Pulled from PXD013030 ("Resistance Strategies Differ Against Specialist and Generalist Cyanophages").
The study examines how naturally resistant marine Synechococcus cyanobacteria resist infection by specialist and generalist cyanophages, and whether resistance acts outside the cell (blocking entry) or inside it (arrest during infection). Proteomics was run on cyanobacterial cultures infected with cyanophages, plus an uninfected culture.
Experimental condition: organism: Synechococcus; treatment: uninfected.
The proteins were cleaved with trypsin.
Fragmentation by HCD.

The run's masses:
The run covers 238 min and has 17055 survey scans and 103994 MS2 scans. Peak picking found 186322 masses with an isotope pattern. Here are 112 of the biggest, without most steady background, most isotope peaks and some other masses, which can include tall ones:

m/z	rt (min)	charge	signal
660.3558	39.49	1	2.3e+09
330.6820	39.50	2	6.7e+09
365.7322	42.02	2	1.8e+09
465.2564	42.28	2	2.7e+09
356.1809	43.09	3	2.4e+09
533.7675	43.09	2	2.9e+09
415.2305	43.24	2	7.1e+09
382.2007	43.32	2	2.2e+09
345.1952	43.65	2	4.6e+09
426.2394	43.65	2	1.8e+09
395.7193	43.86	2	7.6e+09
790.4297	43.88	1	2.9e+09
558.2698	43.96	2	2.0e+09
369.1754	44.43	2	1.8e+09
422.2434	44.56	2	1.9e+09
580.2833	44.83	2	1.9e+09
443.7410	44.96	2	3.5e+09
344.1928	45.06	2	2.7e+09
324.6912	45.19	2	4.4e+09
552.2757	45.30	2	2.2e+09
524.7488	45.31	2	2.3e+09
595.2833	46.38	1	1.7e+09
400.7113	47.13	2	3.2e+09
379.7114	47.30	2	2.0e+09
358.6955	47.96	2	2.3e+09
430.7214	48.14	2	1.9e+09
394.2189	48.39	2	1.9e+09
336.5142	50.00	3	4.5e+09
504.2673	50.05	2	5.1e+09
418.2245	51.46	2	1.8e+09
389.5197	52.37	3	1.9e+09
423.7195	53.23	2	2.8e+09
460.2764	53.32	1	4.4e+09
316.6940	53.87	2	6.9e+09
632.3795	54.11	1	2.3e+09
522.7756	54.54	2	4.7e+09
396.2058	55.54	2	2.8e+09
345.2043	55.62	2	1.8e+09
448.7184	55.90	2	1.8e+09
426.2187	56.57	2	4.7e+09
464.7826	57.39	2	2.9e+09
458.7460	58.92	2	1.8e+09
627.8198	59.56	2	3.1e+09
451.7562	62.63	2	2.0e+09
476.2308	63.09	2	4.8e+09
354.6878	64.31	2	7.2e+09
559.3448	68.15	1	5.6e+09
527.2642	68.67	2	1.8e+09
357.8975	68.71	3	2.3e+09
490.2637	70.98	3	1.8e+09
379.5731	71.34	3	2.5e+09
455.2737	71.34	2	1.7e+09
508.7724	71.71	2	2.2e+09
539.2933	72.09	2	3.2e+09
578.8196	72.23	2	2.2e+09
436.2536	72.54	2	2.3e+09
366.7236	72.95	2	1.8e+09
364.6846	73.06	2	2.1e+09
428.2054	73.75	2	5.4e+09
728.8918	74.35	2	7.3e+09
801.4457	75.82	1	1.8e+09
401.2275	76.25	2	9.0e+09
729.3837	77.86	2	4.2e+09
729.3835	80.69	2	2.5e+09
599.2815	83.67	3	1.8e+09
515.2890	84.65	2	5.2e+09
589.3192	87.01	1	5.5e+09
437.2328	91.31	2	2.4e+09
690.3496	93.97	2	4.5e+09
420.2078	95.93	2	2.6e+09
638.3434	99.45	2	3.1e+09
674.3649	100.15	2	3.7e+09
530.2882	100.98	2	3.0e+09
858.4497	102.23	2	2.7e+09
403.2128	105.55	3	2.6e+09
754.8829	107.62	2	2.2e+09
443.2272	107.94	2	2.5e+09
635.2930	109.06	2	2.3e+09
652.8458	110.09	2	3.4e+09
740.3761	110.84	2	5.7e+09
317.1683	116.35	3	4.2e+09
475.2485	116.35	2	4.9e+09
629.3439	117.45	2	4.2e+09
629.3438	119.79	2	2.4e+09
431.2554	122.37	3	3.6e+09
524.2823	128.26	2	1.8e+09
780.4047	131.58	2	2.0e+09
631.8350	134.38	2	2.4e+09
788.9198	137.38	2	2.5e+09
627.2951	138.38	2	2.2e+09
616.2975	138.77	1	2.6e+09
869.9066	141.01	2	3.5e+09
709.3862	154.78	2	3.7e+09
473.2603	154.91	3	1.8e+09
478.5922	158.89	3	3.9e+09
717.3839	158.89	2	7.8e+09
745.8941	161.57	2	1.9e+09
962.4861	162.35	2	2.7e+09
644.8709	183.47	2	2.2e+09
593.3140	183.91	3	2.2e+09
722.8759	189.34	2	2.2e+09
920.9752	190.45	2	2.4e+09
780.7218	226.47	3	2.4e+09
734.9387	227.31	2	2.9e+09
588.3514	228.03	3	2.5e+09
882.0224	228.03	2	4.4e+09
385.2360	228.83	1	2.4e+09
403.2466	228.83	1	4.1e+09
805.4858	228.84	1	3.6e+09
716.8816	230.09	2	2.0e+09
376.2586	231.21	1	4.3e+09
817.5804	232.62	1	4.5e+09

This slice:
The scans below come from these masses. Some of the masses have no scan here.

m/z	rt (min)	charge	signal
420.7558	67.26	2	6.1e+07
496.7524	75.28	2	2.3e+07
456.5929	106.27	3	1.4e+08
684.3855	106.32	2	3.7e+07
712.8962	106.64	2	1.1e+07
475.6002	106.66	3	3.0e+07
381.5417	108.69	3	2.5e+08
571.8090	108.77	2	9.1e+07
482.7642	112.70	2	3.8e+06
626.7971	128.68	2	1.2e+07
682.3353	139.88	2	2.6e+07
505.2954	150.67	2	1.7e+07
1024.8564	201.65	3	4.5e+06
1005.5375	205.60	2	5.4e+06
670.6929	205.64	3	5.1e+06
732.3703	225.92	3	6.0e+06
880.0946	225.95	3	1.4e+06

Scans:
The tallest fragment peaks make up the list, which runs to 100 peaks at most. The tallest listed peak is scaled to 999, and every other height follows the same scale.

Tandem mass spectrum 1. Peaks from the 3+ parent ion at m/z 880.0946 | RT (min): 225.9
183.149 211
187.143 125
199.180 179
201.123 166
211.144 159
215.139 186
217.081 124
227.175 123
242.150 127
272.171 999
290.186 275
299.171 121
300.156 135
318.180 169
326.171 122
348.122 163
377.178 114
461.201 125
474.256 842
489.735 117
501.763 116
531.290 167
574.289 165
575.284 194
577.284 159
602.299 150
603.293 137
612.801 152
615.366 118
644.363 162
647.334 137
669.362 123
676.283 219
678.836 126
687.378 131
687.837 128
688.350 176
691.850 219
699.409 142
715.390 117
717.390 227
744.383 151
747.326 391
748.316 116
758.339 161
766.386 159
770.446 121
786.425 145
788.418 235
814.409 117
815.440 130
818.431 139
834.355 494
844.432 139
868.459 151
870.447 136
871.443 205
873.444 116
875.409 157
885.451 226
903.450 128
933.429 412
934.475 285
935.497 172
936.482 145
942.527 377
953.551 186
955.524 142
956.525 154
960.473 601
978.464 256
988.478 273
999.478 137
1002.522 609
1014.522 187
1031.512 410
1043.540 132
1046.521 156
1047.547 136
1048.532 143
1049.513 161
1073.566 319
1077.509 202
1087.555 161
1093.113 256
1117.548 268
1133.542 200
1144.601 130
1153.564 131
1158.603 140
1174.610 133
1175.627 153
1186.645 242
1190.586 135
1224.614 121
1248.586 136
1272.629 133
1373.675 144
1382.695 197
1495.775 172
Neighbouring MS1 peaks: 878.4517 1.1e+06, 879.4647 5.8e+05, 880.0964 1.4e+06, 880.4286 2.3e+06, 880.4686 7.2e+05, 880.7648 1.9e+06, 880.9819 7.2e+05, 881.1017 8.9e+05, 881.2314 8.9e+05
Candidate peptides:
- NPTVLVMDEATAFMDPSTEATLQR via the M+1 peak: 0.70
Peak identities:
y9++	501.763
y6+	717.390
y7+	818.431
b8+	870.447
b8+ iso1	871.443
y16-H2O++	875.409
b9+	999.478
y9+	1002.522
y10+	1117.548
b11-H2O+	1153.564
y11+	1248.586

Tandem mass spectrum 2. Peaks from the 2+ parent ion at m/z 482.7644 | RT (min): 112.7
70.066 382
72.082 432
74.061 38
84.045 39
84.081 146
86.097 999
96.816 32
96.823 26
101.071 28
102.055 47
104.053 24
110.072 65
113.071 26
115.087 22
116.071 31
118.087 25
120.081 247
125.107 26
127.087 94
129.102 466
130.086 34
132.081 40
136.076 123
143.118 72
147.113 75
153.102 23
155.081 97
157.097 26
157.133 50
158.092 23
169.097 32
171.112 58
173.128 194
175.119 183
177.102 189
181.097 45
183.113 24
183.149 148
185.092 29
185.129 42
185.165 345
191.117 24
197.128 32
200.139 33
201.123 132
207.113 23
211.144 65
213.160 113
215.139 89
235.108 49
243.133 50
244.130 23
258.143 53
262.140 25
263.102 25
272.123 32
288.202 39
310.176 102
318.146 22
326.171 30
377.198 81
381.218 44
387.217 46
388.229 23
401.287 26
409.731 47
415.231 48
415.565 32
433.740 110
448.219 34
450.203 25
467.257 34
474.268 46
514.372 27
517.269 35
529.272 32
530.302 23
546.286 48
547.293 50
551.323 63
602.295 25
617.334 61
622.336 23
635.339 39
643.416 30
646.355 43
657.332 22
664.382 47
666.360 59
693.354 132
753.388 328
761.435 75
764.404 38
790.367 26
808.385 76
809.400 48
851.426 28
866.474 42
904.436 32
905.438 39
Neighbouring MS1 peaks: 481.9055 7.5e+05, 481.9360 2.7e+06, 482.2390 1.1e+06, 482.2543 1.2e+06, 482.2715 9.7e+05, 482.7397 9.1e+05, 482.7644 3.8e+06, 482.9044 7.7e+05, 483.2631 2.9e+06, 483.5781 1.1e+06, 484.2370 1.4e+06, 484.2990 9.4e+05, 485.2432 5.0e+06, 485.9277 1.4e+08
Candidate peptides:
- LSFSQLNR: 0.98
Peak identities:
Imm-Q-NH3	84.045
Imm-L/I	86.097
Imm-Q	101.071
Imm-F	120.081
y1-NH3+	158.092
a2+	173.128
y1+	175.119
b2-H2O+	183.113
b2+	201.123
y4+	530.302
y5+	617.334
y6+	764.404
y7+	851.426

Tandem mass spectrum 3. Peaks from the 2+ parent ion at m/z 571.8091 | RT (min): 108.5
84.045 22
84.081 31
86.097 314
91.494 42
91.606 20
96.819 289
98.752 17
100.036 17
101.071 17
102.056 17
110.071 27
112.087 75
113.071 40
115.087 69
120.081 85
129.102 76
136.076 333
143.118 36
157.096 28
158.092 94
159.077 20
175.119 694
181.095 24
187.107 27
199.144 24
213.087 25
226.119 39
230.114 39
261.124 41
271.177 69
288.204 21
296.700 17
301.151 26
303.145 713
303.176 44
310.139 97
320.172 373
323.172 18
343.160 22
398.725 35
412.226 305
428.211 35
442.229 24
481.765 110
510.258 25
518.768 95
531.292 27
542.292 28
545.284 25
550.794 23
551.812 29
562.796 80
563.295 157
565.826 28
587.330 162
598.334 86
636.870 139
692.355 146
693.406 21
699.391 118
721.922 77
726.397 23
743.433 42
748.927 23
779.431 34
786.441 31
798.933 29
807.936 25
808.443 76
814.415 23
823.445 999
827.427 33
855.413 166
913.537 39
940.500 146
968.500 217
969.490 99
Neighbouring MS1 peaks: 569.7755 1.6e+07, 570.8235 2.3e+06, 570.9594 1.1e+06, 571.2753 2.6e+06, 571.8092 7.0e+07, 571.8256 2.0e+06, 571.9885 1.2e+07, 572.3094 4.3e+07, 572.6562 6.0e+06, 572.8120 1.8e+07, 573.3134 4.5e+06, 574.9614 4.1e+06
Candidate peptides:
- YRPQFYIR: 0.99
Peak identities:
Imm-Q-NH3	84.045
Imm-L/I	86.097
Imm-Q	101.071
Imm-R-NH3	112.087
Imm-F	120.081
Imm-Y	136.076
y1-NH3+	158.092
y1+	175.119
internal PQ	226.119
y2-NH3+	271.177
y2+	288.204
b2-NH3+	303.145
b2+	320.172
y6++	412.226
b6++	428.211
y7-NH3++	481.765
b4+	545.284
p-NH3++	563.295
y4+	598.334
b5+	692.355
y5+	726.397
y6+	823.445
b6+	855.413
a7+	940.500
b7+	968.500

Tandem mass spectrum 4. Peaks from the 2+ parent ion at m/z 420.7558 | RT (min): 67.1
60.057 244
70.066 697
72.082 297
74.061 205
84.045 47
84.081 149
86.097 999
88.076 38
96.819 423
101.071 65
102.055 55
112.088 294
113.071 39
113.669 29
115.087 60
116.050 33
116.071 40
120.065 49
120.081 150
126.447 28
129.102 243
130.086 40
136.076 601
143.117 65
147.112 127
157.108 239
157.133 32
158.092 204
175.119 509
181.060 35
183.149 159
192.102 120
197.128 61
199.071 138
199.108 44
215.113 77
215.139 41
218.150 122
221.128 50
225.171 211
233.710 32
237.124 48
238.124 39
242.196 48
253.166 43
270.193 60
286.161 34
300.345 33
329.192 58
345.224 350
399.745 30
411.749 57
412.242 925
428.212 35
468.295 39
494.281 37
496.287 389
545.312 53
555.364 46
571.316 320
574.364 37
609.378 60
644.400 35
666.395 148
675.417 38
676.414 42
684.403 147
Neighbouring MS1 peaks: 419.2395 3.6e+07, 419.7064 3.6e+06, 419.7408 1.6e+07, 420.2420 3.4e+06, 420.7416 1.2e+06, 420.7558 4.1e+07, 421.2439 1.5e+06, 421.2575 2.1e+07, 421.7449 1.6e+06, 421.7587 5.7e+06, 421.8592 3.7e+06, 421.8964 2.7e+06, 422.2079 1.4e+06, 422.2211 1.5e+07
Candidate peptides:
- RLPELGR: 0.98
Peak identities:
Imm-P	70.066
Imm-E-H2O	84.045
Imm-L/I	86.097
Imm-E	102.055
Imm-R-NH3	112.088
y1-H2O+	157.108
y1-NH3+	158.092
y1+	175.119
y2-NH3+	215.113
a2+	242.196
b2-NH3+	253.166
b2+	270.193
y5++	286.161
y3+	345.224
p-H2O++	411.749
p-NH3++	412.242
a4+	468.295
b4+	496.287
y5+	571.316
b5+	609.378
b6+	666.395
y6+	684.403

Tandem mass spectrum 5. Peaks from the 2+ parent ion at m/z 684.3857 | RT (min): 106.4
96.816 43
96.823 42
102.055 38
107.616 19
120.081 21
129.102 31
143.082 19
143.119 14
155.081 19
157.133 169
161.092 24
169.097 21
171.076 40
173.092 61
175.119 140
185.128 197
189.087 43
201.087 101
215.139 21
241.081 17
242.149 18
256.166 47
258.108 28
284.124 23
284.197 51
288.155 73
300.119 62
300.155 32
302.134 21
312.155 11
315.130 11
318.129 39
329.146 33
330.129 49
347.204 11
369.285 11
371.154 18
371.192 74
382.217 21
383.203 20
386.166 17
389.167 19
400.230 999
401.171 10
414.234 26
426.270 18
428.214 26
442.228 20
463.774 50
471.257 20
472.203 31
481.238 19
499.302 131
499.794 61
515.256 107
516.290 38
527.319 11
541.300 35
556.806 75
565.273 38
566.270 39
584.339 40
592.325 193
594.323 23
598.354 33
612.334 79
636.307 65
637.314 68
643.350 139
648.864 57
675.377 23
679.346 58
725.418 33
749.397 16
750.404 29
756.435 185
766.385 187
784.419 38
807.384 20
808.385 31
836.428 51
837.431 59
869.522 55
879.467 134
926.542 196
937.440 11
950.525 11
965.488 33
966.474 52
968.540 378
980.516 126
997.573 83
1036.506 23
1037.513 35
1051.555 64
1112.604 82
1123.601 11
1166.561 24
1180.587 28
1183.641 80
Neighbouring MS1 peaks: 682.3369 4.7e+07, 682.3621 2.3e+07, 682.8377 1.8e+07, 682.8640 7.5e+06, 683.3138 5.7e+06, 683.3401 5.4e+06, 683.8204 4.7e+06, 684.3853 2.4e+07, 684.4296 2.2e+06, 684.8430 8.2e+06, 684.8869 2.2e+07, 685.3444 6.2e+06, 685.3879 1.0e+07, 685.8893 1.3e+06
Candidate peptides:
- ALADAGLLKDPQR: 0.99
Peak identities:
a2+	157.133
y1+	175.119
b2+	185.128
internal AGL	242.149
b3+	256.166
internal ADA	258.108
internal GLL	284.197
internal LAD	300.155
internal ADAG	315.130
b4+	371.192
y3-H2O+	382.217
y3-NH3+	383.203
y3+	400.230
a5+	414.234
b5+	442.228
y8++	463.774
b6-H2O+	481.238
y4+	515.256
y10++	556.806
a7+	584.339
y11++	592.325
b7-H2O+	594.323
b7+	612.334
y5+	643.350
y12++	648.864
p-H2O++	675.377
b8+	725.418
y6+	756.435
y7+	869.522
y8+	926.542
b10-H2O+	950.525
b10+	968.540
y9+	997.573
y10+	1112.604
y11+	1183.641
Likely interfering peptide: STEATLSYNNLR [z=2] - b2+ 189.087, b3+ 318.129, b4+ 389.167, y4+ 516.290, y6+ 766.385, y7+ 879.467, y8+ 980.516, y9+ 1051.555, y10+ 1180.587

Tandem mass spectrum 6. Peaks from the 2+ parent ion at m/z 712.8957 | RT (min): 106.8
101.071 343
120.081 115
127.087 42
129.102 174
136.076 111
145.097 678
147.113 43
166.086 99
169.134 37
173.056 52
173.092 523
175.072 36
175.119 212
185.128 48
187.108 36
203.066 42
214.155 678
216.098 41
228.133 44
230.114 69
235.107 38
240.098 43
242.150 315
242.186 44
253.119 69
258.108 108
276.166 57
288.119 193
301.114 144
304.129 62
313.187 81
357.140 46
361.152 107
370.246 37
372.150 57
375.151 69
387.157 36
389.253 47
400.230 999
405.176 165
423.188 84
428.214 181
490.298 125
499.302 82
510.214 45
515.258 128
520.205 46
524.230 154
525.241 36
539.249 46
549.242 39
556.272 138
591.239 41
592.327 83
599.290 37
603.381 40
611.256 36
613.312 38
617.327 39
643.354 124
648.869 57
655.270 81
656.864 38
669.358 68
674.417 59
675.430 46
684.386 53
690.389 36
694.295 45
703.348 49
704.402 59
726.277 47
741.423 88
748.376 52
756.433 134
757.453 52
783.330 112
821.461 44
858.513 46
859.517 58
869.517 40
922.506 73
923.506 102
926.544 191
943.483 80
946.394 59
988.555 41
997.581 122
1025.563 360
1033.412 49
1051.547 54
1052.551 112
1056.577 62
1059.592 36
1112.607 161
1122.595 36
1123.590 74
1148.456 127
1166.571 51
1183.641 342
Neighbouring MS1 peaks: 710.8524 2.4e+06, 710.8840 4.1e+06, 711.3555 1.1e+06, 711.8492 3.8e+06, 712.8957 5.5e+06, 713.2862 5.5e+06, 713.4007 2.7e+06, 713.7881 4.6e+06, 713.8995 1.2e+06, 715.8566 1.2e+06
Relative to scan 5, the neutral mass is about 57.02 Da heavier. The peaks in common include that scan's y6+, y7+, y8+, y9+, y10+, y11+, y11++ and y12++. Moved by the same mass: that scan's b2+ to 242.150, b3+ to 313.187, b4+ to 428.214, b7+ to 669.358, b10+ to 1025.563.
Candidate peptides:
- [+57.0215]-ALADAGLLKDPQR: 0.85
Peak identities:
a1+	101.071
y1+	175.119
internal LA	185.128
a2+	214.155
b2+	242.150
internal LK	242.186
internal ADA	258.108
b3+	313.187
y3+	400.230
b4+	428.214
y4+	515.258
b6+	556.272
y11++	592.327
b12-NH3++	617.327
y5+	643.354
y12++	648.869
b7+	669.358
y6+	756.433
y7+	869.517
y8+	926.544
y9+	997.581
b10+	1025.563
y10+	1112.607
y11+	1183.641

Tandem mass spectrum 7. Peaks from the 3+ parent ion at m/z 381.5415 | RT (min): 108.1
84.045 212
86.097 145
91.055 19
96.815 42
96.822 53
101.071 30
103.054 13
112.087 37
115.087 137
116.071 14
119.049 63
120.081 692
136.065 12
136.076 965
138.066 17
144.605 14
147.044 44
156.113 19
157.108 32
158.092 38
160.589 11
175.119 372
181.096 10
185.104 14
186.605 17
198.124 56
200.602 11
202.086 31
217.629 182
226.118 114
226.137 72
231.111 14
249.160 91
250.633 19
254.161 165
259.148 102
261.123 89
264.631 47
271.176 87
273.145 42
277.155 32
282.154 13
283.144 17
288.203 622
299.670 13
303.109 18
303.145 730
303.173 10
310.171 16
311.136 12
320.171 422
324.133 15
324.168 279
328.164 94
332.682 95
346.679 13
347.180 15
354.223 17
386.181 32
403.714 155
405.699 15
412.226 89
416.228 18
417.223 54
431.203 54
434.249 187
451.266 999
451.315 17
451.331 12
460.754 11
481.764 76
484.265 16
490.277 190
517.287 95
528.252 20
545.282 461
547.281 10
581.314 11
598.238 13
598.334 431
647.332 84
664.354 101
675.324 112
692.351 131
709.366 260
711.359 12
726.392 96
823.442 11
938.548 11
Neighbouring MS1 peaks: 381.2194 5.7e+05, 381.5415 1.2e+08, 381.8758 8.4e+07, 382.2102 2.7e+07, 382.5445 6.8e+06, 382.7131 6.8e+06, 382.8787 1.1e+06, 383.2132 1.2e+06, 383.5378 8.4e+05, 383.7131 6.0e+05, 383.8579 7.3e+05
The same neutral mass as scan 3, at another charge and at about the same time. The peaks in common include that scan's b4+, b5+, y1+, y2+, y4+, y5+, y6+ and y6++.
Candidate peptides:
- YRPQFYIR: 0.99
Peak identities:
Imm-Q-NH3	84.045
Imm-L/I	86.097
Imm-Q	101.071
Imm-R-NH3	112.087
Imm-F	120.081
Imm-Y	136.076
y2++	144.605
y1-H2O+	157.108
y1-NH3+	158.092
b2++	160.589
y1+	175.119
internal PQ-CO	198.124
b3-NH3++	200.602
internal PQ	226.118
y3++	226.137
internal YI-CO	249.160
internal RP	254.161
b4-NH3++	264.631
y2-NH3+	271.176
b4++	273.145
internal YI	277.155
internal FY-CO	283.144
y2+	288.203
y4++	299.670
b2-NH3+	303.145
internal FY	311.136
b2+	320.171
b5++	346.679
y6-NH3++	403.714
y6++	412.226
b3+	417.223
y3+	451.266
y7-NH3++	481.764
y7++	490.277
a4+	517.287
b4-NH3+	528.252
b4+	545.282
y4+	598.334
a5+	664.354
b5-NH3+	675.324
b5+	692.351
y5-NH3+	709.366
y5+	726.392
y6+	823.442

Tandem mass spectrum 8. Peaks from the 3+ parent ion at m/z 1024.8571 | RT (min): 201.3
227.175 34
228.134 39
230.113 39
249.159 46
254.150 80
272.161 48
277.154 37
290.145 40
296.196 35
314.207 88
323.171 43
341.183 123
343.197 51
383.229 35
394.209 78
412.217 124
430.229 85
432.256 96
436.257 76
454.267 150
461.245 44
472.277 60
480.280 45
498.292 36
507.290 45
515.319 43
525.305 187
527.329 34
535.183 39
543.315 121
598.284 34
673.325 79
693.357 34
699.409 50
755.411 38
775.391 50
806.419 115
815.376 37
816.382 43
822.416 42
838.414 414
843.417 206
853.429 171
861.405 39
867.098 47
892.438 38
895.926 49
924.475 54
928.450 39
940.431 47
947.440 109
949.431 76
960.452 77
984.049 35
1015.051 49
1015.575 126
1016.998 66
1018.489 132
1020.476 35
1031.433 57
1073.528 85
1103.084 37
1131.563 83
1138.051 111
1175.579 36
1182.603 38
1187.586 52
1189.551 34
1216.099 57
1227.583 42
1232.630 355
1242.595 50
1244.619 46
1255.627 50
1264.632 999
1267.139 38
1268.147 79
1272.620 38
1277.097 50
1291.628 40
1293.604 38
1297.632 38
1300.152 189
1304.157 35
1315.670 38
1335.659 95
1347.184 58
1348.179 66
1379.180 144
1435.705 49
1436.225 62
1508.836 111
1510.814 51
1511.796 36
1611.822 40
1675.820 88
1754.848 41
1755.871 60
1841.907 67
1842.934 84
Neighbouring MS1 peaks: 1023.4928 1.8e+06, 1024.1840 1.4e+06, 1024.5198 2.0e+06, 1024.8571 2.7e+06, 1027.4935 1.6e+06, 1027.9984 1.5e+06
Candidate peptides:
- SLLSAAPGVELIEDPATNRFPM[+15.9949]PTDVTGR via the M+2 peak: 0.95
Peak identities:
internal LL	227.175
internal SAA	230.113
internal PGV	254.150
internal LSA	272.161
b3-H2O+	296.196
b3+	314.207
internal LSAA	343.197
b4-H2O+	383.229
y4+	432.256
b5-H2O+	454.267
b5+	472.277
a6+	515.319
b6-H2O+	525.305
b6+	543.315
y15-CH4SO++	806.419
y15++	838.414
y16++	895.926
y17-CH4SO++	928.450
y17++	960.452
y18++	1016.998
y19++	1073.528
y20++	1138.051
y21++	1187.586
y22++	1216.099
y23-CH4SO++	1232.630
y23-H2O++	1255.627
y23++	1264.632
y24-CH4SO++	1268.147
y24-NH3++	1291.628
y24++	1300.152
y25++	1335.659
y26-CH4SO++	1347.184
y26++	1379.180
y27++	1435.705
y15-CH4SO+	1611.822
y15+	1675.820

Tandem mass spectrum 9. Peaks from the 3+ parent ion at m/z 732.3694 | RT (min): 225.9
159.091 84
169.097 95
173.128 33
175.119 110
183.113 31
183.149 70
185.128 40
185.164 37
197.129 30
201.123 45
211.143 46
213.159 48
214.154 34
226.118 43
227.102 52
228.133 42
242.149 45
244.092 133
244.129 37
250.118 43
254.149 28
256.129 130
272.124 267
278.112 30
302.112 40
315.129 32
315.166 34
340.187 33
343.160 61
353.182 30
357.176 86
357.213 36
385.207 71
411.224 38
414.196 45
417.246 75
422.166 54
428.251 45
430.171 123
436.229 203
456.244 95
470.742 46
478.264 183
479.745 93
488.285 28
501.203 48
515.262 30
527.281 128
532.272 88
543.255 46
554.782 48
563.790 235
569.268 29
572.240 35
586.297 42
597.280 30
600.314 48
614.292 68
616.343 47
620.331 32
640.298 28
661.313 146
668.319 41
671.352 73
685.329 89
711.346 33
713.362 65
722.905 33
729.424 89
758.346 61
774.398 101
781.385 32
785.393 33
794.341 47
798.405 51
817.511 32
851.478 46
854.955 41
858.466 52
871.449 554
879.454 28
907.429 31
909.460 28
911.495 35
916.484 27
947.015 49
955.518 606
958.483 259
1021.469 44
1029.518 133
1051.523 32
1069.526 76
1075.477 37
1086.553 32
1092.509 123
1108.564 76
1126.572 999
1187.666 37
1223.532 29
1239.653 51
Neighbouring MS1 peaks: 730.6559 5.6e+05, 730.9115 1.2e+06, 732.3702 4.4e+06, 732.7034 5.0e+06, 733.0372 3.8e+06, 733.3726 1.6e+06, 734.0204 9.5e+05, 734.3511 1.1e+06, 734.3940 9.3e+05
Candidate peptides:
- GDVLAAWDQLPASPLEDLER: 0.99
Peak identities:
Imm-W	159.091
internal PA	169.097
y1+	175.119
internal LP-CO	183.149
internal LA	185.128
internal VL-CO	185.164
internal LP	211.143
internal VL	213.159
internal QL-CO	214.154
internal QL	242.149
internal DQ	244.092
a3+	244.129
internal PAS	256.129
b3+	272.124
internal WD	302.112
internal PLE	340.187
internal PASP	353.182
internal DQL	357.176
a4+	357.213
b4+	385.207
y3+	417.246
a5+	428.251
internal WDQ	430.171
y7++	436.229
b5+	456.244
y8-H2O++	470.742
y8++	479.745
y9++	515.262
b6+	527.281
y4+	532.272
internal WDQL	543.255
y10-H2O++	554.782
y10++	563.790
y11++	620.331
y5+	661.313
b7+	713.362
y6+	774.398
y7+	871.449
y8+	958.483
y9+	1029.518
b10-H2O+	1051.523
b10+	1069.526
y10-H2O+	1108.564
y10+	1126.572
y11+	1239.653

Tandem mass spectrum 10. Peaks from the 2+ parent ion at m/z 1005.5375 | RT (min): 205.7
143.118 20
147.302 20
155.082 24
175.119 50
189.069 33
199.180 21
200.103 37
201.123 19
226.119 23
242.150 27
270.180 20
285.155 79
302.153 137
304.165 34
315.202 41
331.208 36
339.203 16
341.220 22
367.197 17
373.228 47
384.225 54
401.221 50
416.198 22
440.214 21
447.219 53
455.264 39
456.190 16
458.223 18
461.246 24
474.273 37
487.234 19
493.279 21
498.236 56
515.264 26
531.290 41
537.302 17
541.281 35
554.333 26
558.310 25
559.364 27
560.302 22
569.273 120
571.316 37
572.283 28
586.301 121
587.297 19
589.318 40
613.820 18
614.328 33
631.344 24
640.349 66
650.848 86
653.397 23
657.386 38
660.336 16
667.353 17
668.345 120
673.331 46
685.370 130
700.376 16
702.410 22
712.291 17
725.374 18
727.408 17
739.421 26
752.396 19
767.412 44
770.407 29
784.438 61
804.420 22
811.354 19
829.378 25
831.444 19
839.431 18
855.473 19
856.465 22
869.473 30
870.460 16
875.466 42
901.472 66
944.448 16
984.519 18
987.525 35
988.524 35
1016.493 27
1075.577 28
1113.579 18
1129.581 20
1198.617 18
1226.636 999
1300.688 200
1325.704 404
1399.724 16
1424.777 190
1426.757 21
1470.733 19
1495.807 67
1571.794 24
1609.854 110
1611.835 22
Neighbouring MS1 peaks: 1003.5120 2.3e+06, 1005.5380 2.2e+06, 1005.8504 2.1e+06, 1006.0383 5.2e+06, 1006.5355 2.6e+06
Candidate peptides:
- MGLVNAVVPLDQLEAEGVR: 0.99
Peak identities:
y1+	175.119
b2+	189.069
internal QL	242.150
internal GLV	270.180
internal VNA	285.155
b3+	302.153
y3+	331.208
a4+	373.228
internal GLVN	384.225
b4+	401.221
b5-NH3+	498.236
b5+	515.264
y5+	531.290
a6+	558.310
b6-NH3+	569.273
b6+	586.301
y11++	613.820
y6+	660.336
b7-H2O+	667.353
b7-NH3+	668.345
b7+	685.370
b8-NH3+	767.412
b8+	784.438
y8+	901.472
y9+	1016.493
y10+	1129.581
y11+	1226.636
y12+	1325.704
y13+	1424.777
y14+	1495.807
y15+	1609.854

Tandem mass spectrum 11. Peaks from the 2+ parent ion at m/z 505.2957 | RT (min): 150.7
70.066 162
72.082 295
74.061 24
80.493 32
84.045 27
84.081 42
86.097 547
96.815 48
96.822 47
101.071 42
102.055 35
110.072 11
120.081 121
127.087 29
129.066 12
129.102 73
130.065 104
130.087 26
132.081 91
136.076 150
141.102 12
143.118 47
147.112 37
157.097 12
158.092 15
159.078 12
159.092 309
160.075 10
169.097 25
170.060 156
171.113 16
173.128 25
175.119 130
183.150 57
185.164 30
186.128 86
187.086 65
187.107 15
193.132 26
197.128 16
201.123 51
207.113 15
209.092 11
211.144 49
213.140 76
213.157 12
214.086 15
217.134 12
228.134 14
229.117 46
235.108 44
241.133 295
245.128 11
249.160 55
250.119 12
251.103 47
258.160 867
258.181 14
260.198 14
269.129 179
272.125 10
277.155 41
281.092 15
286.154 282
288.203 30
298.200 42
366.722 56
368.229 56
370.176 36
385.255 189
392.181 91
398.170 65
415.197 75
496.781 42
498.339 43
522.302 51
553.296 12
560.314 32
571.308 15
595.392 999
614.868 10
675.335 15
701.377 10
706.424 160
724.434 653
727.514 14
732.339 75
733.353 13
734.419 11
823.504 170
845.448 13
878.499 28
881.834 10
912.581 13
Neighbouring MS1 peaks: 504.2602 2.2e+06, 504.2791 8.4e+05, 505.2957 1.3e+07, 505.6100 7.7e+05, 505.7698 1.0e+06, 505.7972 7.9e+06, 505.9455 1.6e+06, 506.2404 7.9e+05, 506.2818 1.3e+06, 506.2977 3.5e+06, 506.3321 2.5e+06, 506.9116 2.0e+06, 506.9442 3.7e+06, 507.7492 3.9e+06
Candidate peptides:
- WVEPLPLR: 0.99
Peak identities:
Imm-P	70.066
Imm-V	72.082
Imm-E-H2O	84.045
Imm-L/I	86.097
Imm-E	102.055
y1-NH3+	158.092
Imm-W	159.092
y1+	175.119
internal PL-CO	183.150
internal VE-CO	201.123
internal PL	211.144
internal VE	229.117
a2+	258.160
b2+	286.154
y2+	288.203
y5++	298.200
y3-NH3+	368.229
y3+	385.255
b3+	415.197
p-NH3++	496.781
y4+	498.339
y5+	595.392
y6-H2O+	706.424
y6+	724.434
y7+	823.504

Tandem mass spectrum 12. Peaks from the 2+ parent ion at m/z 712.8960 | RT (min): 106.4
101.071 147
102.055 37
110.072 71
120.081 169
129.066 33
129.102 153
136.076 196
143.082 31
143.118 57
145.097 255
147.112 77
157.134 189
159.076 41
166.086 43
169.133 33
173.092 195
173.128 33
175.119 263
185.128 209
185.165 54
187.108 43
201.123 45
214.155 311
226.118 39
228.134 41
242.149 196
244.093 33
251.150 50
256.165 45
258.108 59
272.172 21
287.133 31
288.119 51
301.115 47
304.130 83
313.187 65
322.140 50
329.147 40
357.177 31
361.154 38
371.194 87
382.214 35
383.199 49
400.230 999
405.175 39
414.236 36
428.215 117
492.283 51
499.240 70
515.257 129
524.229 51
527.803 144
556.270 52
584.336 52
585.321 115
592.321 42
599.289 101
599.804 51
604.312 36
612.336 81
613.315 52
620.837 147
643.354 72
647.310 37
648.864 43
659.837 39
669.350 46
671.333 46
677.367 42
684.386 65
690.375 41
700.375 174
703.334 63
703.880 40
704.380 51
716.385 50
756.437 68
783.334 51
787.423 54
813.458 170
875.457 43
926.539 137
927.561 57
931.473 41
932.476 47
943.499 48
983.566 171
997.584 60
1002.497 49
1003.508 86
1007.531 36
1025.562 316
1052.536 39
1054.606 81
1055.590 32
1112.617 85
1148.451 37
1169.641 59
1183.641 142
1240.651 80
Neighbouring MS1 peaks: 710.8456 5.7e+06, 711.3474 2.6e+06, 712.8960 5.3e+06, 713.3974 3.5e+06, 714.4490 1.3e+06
Same precursor as scan 6 and at about the same time. A modification may sit on another residue here, which would move the fragments between the two sites. The peaks in common include scan 6's b10+, y1+, y3+ and y4+.
Candidate peptides:
- ALADAGLLK[+57.0215]DPQR: 0.75
Peak identities:
Imm-Q	101.071
internal AG	129.066
a2+	157.134
y1+	175.119
b2+	185.128
internal PQ	226.118
internal AGL	242.149
internal DAG	244.093
b3+	256.165
internal ADA	258.108
internal DAGL	357.177
b4+	371.194
y3-NH3+	383.199
y3+	400.230
internal LK[+57.0215]D	414.236
y8++	492.283
y4+	515.257
y9++	527.803
a7+	584.336
y10++	585.321
b7+	612.336
y11++	620.837
y5+	700.375
p-NH3++	704.380
y6+	813.458
y7+	926.539
y8+	983.566
b10+	1025.562
y9+	1054.606
y10+	1169.641
y11+	1240.651

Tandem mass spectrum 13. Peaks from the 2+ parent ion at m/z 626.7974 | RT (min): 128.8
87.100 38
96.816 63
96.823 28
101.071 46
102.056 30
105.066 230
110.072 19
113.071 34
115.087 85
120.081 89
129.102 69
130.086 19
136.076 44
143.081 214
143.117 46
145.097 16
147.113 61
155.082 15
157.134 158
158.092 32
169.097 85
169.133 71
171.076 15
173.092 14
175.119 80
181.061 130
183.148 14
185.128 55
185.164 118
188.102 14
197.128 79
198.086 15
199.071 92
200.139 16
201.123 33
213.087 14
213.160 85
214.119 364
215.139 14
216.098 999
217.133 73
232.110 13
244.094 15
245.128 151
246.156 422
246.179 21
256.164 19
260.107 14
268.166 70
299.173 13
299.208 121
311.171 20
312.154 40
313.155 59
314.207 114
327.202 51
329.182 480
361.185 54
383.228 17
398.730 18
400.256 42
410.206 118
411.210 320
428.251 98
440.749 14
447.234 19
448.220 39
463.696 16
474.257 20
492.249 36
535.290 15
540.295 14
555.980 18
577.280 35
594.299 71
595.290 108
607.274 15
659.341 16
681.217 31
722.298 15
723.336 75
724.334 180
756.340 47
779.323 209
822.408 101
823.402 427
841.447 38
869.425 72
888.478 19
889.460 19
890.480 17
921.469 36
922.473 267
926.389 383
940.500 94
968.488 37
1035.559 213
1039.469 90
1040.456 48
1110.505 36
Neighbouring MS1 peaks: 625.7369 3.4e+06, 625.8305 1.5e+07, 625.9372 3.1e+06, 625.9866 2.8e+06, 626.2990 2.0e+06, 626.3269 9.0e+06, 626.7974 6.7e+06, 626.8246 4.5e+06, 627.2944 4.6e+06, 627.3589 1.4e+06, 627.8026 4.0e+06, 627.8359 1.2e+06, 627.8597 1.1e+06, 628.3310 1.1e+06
Candidate peptides:
- AAAIFGDDDMVK: 0.99
Peak identities:
a2+	115.087
Imm-F	120.081
y1-H2O+	129.102
y1-NH3+	130.086
b2+	143.081
y1+	147.113
b3+	214.119
y2+	246.179
a4+	299.208
b4+	327.202
y8++	463.696
y4+	492.249
y5+	607.274
y6+	722.298
y7+	779.323
y8+	926.389
y9+	1039.469
y10+	1110.505
Likely interfering peptide: SQLVVEFSNAR [z=2] - y1+ 175.119, b2+ 216.098, y2+ 246.156, b3+ 329.182, b4+ 428.251, y5+ 594.299, y6+ 723.336, y7+ 822.408

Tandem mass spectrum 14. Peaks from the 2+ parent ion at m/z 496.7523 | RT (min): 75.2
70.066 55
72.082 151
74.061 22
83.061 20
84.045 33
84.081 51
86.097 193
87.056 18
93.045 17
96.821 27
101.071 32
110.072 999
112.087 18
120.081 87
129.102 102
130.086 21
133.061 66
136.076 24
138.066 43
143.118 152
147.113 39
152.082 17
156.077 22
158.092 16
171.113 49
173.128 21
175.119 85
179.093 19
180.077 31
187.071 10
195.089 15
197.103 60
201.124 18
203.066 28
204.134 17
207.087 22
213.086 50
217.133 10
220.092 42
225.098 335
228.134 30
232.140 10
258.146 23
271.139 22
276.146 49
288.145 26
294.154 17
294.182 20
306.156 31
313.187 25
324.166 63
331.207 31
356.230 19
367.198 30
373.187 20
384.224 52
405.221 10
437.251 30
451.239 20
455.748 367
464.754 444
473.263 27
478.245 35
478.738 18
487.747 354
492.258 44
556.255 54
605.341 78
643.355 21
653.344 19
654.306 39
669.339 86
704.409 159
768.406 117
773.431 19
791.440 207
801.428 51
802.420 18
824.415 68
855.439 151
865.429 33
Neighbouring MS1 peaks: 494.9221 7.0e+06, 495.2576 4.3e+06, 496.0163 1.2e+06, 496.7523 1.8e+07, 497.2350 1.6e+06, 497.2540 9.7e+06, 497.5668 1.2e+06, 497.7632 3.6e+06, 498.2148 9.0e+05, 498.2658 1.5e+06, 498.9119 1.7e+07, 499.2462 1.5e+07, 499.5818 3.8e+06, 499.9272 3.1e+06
Candidate peptides:
- HSVISFM[+15.9949]R: 0.99
Peak identities:
Imm-V	72.082
Imm-L/I	86.097
Imm-H	110.072
Imm-R-NH3	112.087
Imm-F	120.081
y1-NH3+	158.092
internal IS-CO	173.128
y1+	175.119
a2+	197.103
internal IS	201.124
b2-H2O+	207.087
b2+	225.098
b3-H2O+	306.156
b3+	324.166
b4+	437.251
p-CH4SO++	464.754
p-H2O++	487.747
y4-CH4SO+	492.258
y4+	556.255
y5-CH4SO+	605.341
b6-H2O+	653.344
y5+	669.339
y6-CH4SO+	704.409
y6+	768.406
y7-CH4SO+	791.440
y7+	855.439

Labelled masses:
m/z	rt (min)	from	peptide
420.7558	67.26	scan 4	RLPELGR
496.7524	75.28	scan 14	HSVISFM[+15.9949]R
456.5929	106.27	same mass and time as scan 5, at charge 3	ALADAGLLKDPQR
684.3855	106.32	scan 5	ALADAGLLKDPQR
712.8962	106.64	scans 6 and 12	[+57.0215]-ALADAGLLKDPQR
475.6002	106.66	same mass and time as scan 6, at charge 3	[+57.0215]-ALADAGLLKDPQR
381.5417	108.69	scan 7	YRPQFYIR
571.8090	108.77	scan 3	YRPQFYIR
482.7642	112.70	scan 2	LSFSQLNR
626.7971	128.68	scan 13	AAAIFGDDDMVK
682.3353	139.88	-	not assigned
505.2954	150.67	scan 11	WVEPLPLR
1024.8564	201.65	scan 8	SLLSAAPGVELIEDPATNRFPM[+15.9949]PTDVTGR via the M+2 peak
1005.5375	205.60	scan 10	MGLVNAVVPLDQLEAEGVR
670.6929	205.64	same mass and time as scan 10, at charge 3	MGLVNAVVPLDQLEAEGVR
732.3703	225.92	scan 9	GDVLAAWDQLPASPLEDLER
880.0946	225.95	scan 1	NPTVLVMDEATAFMDPSTEATLQR via the M+1 peak (uncertain)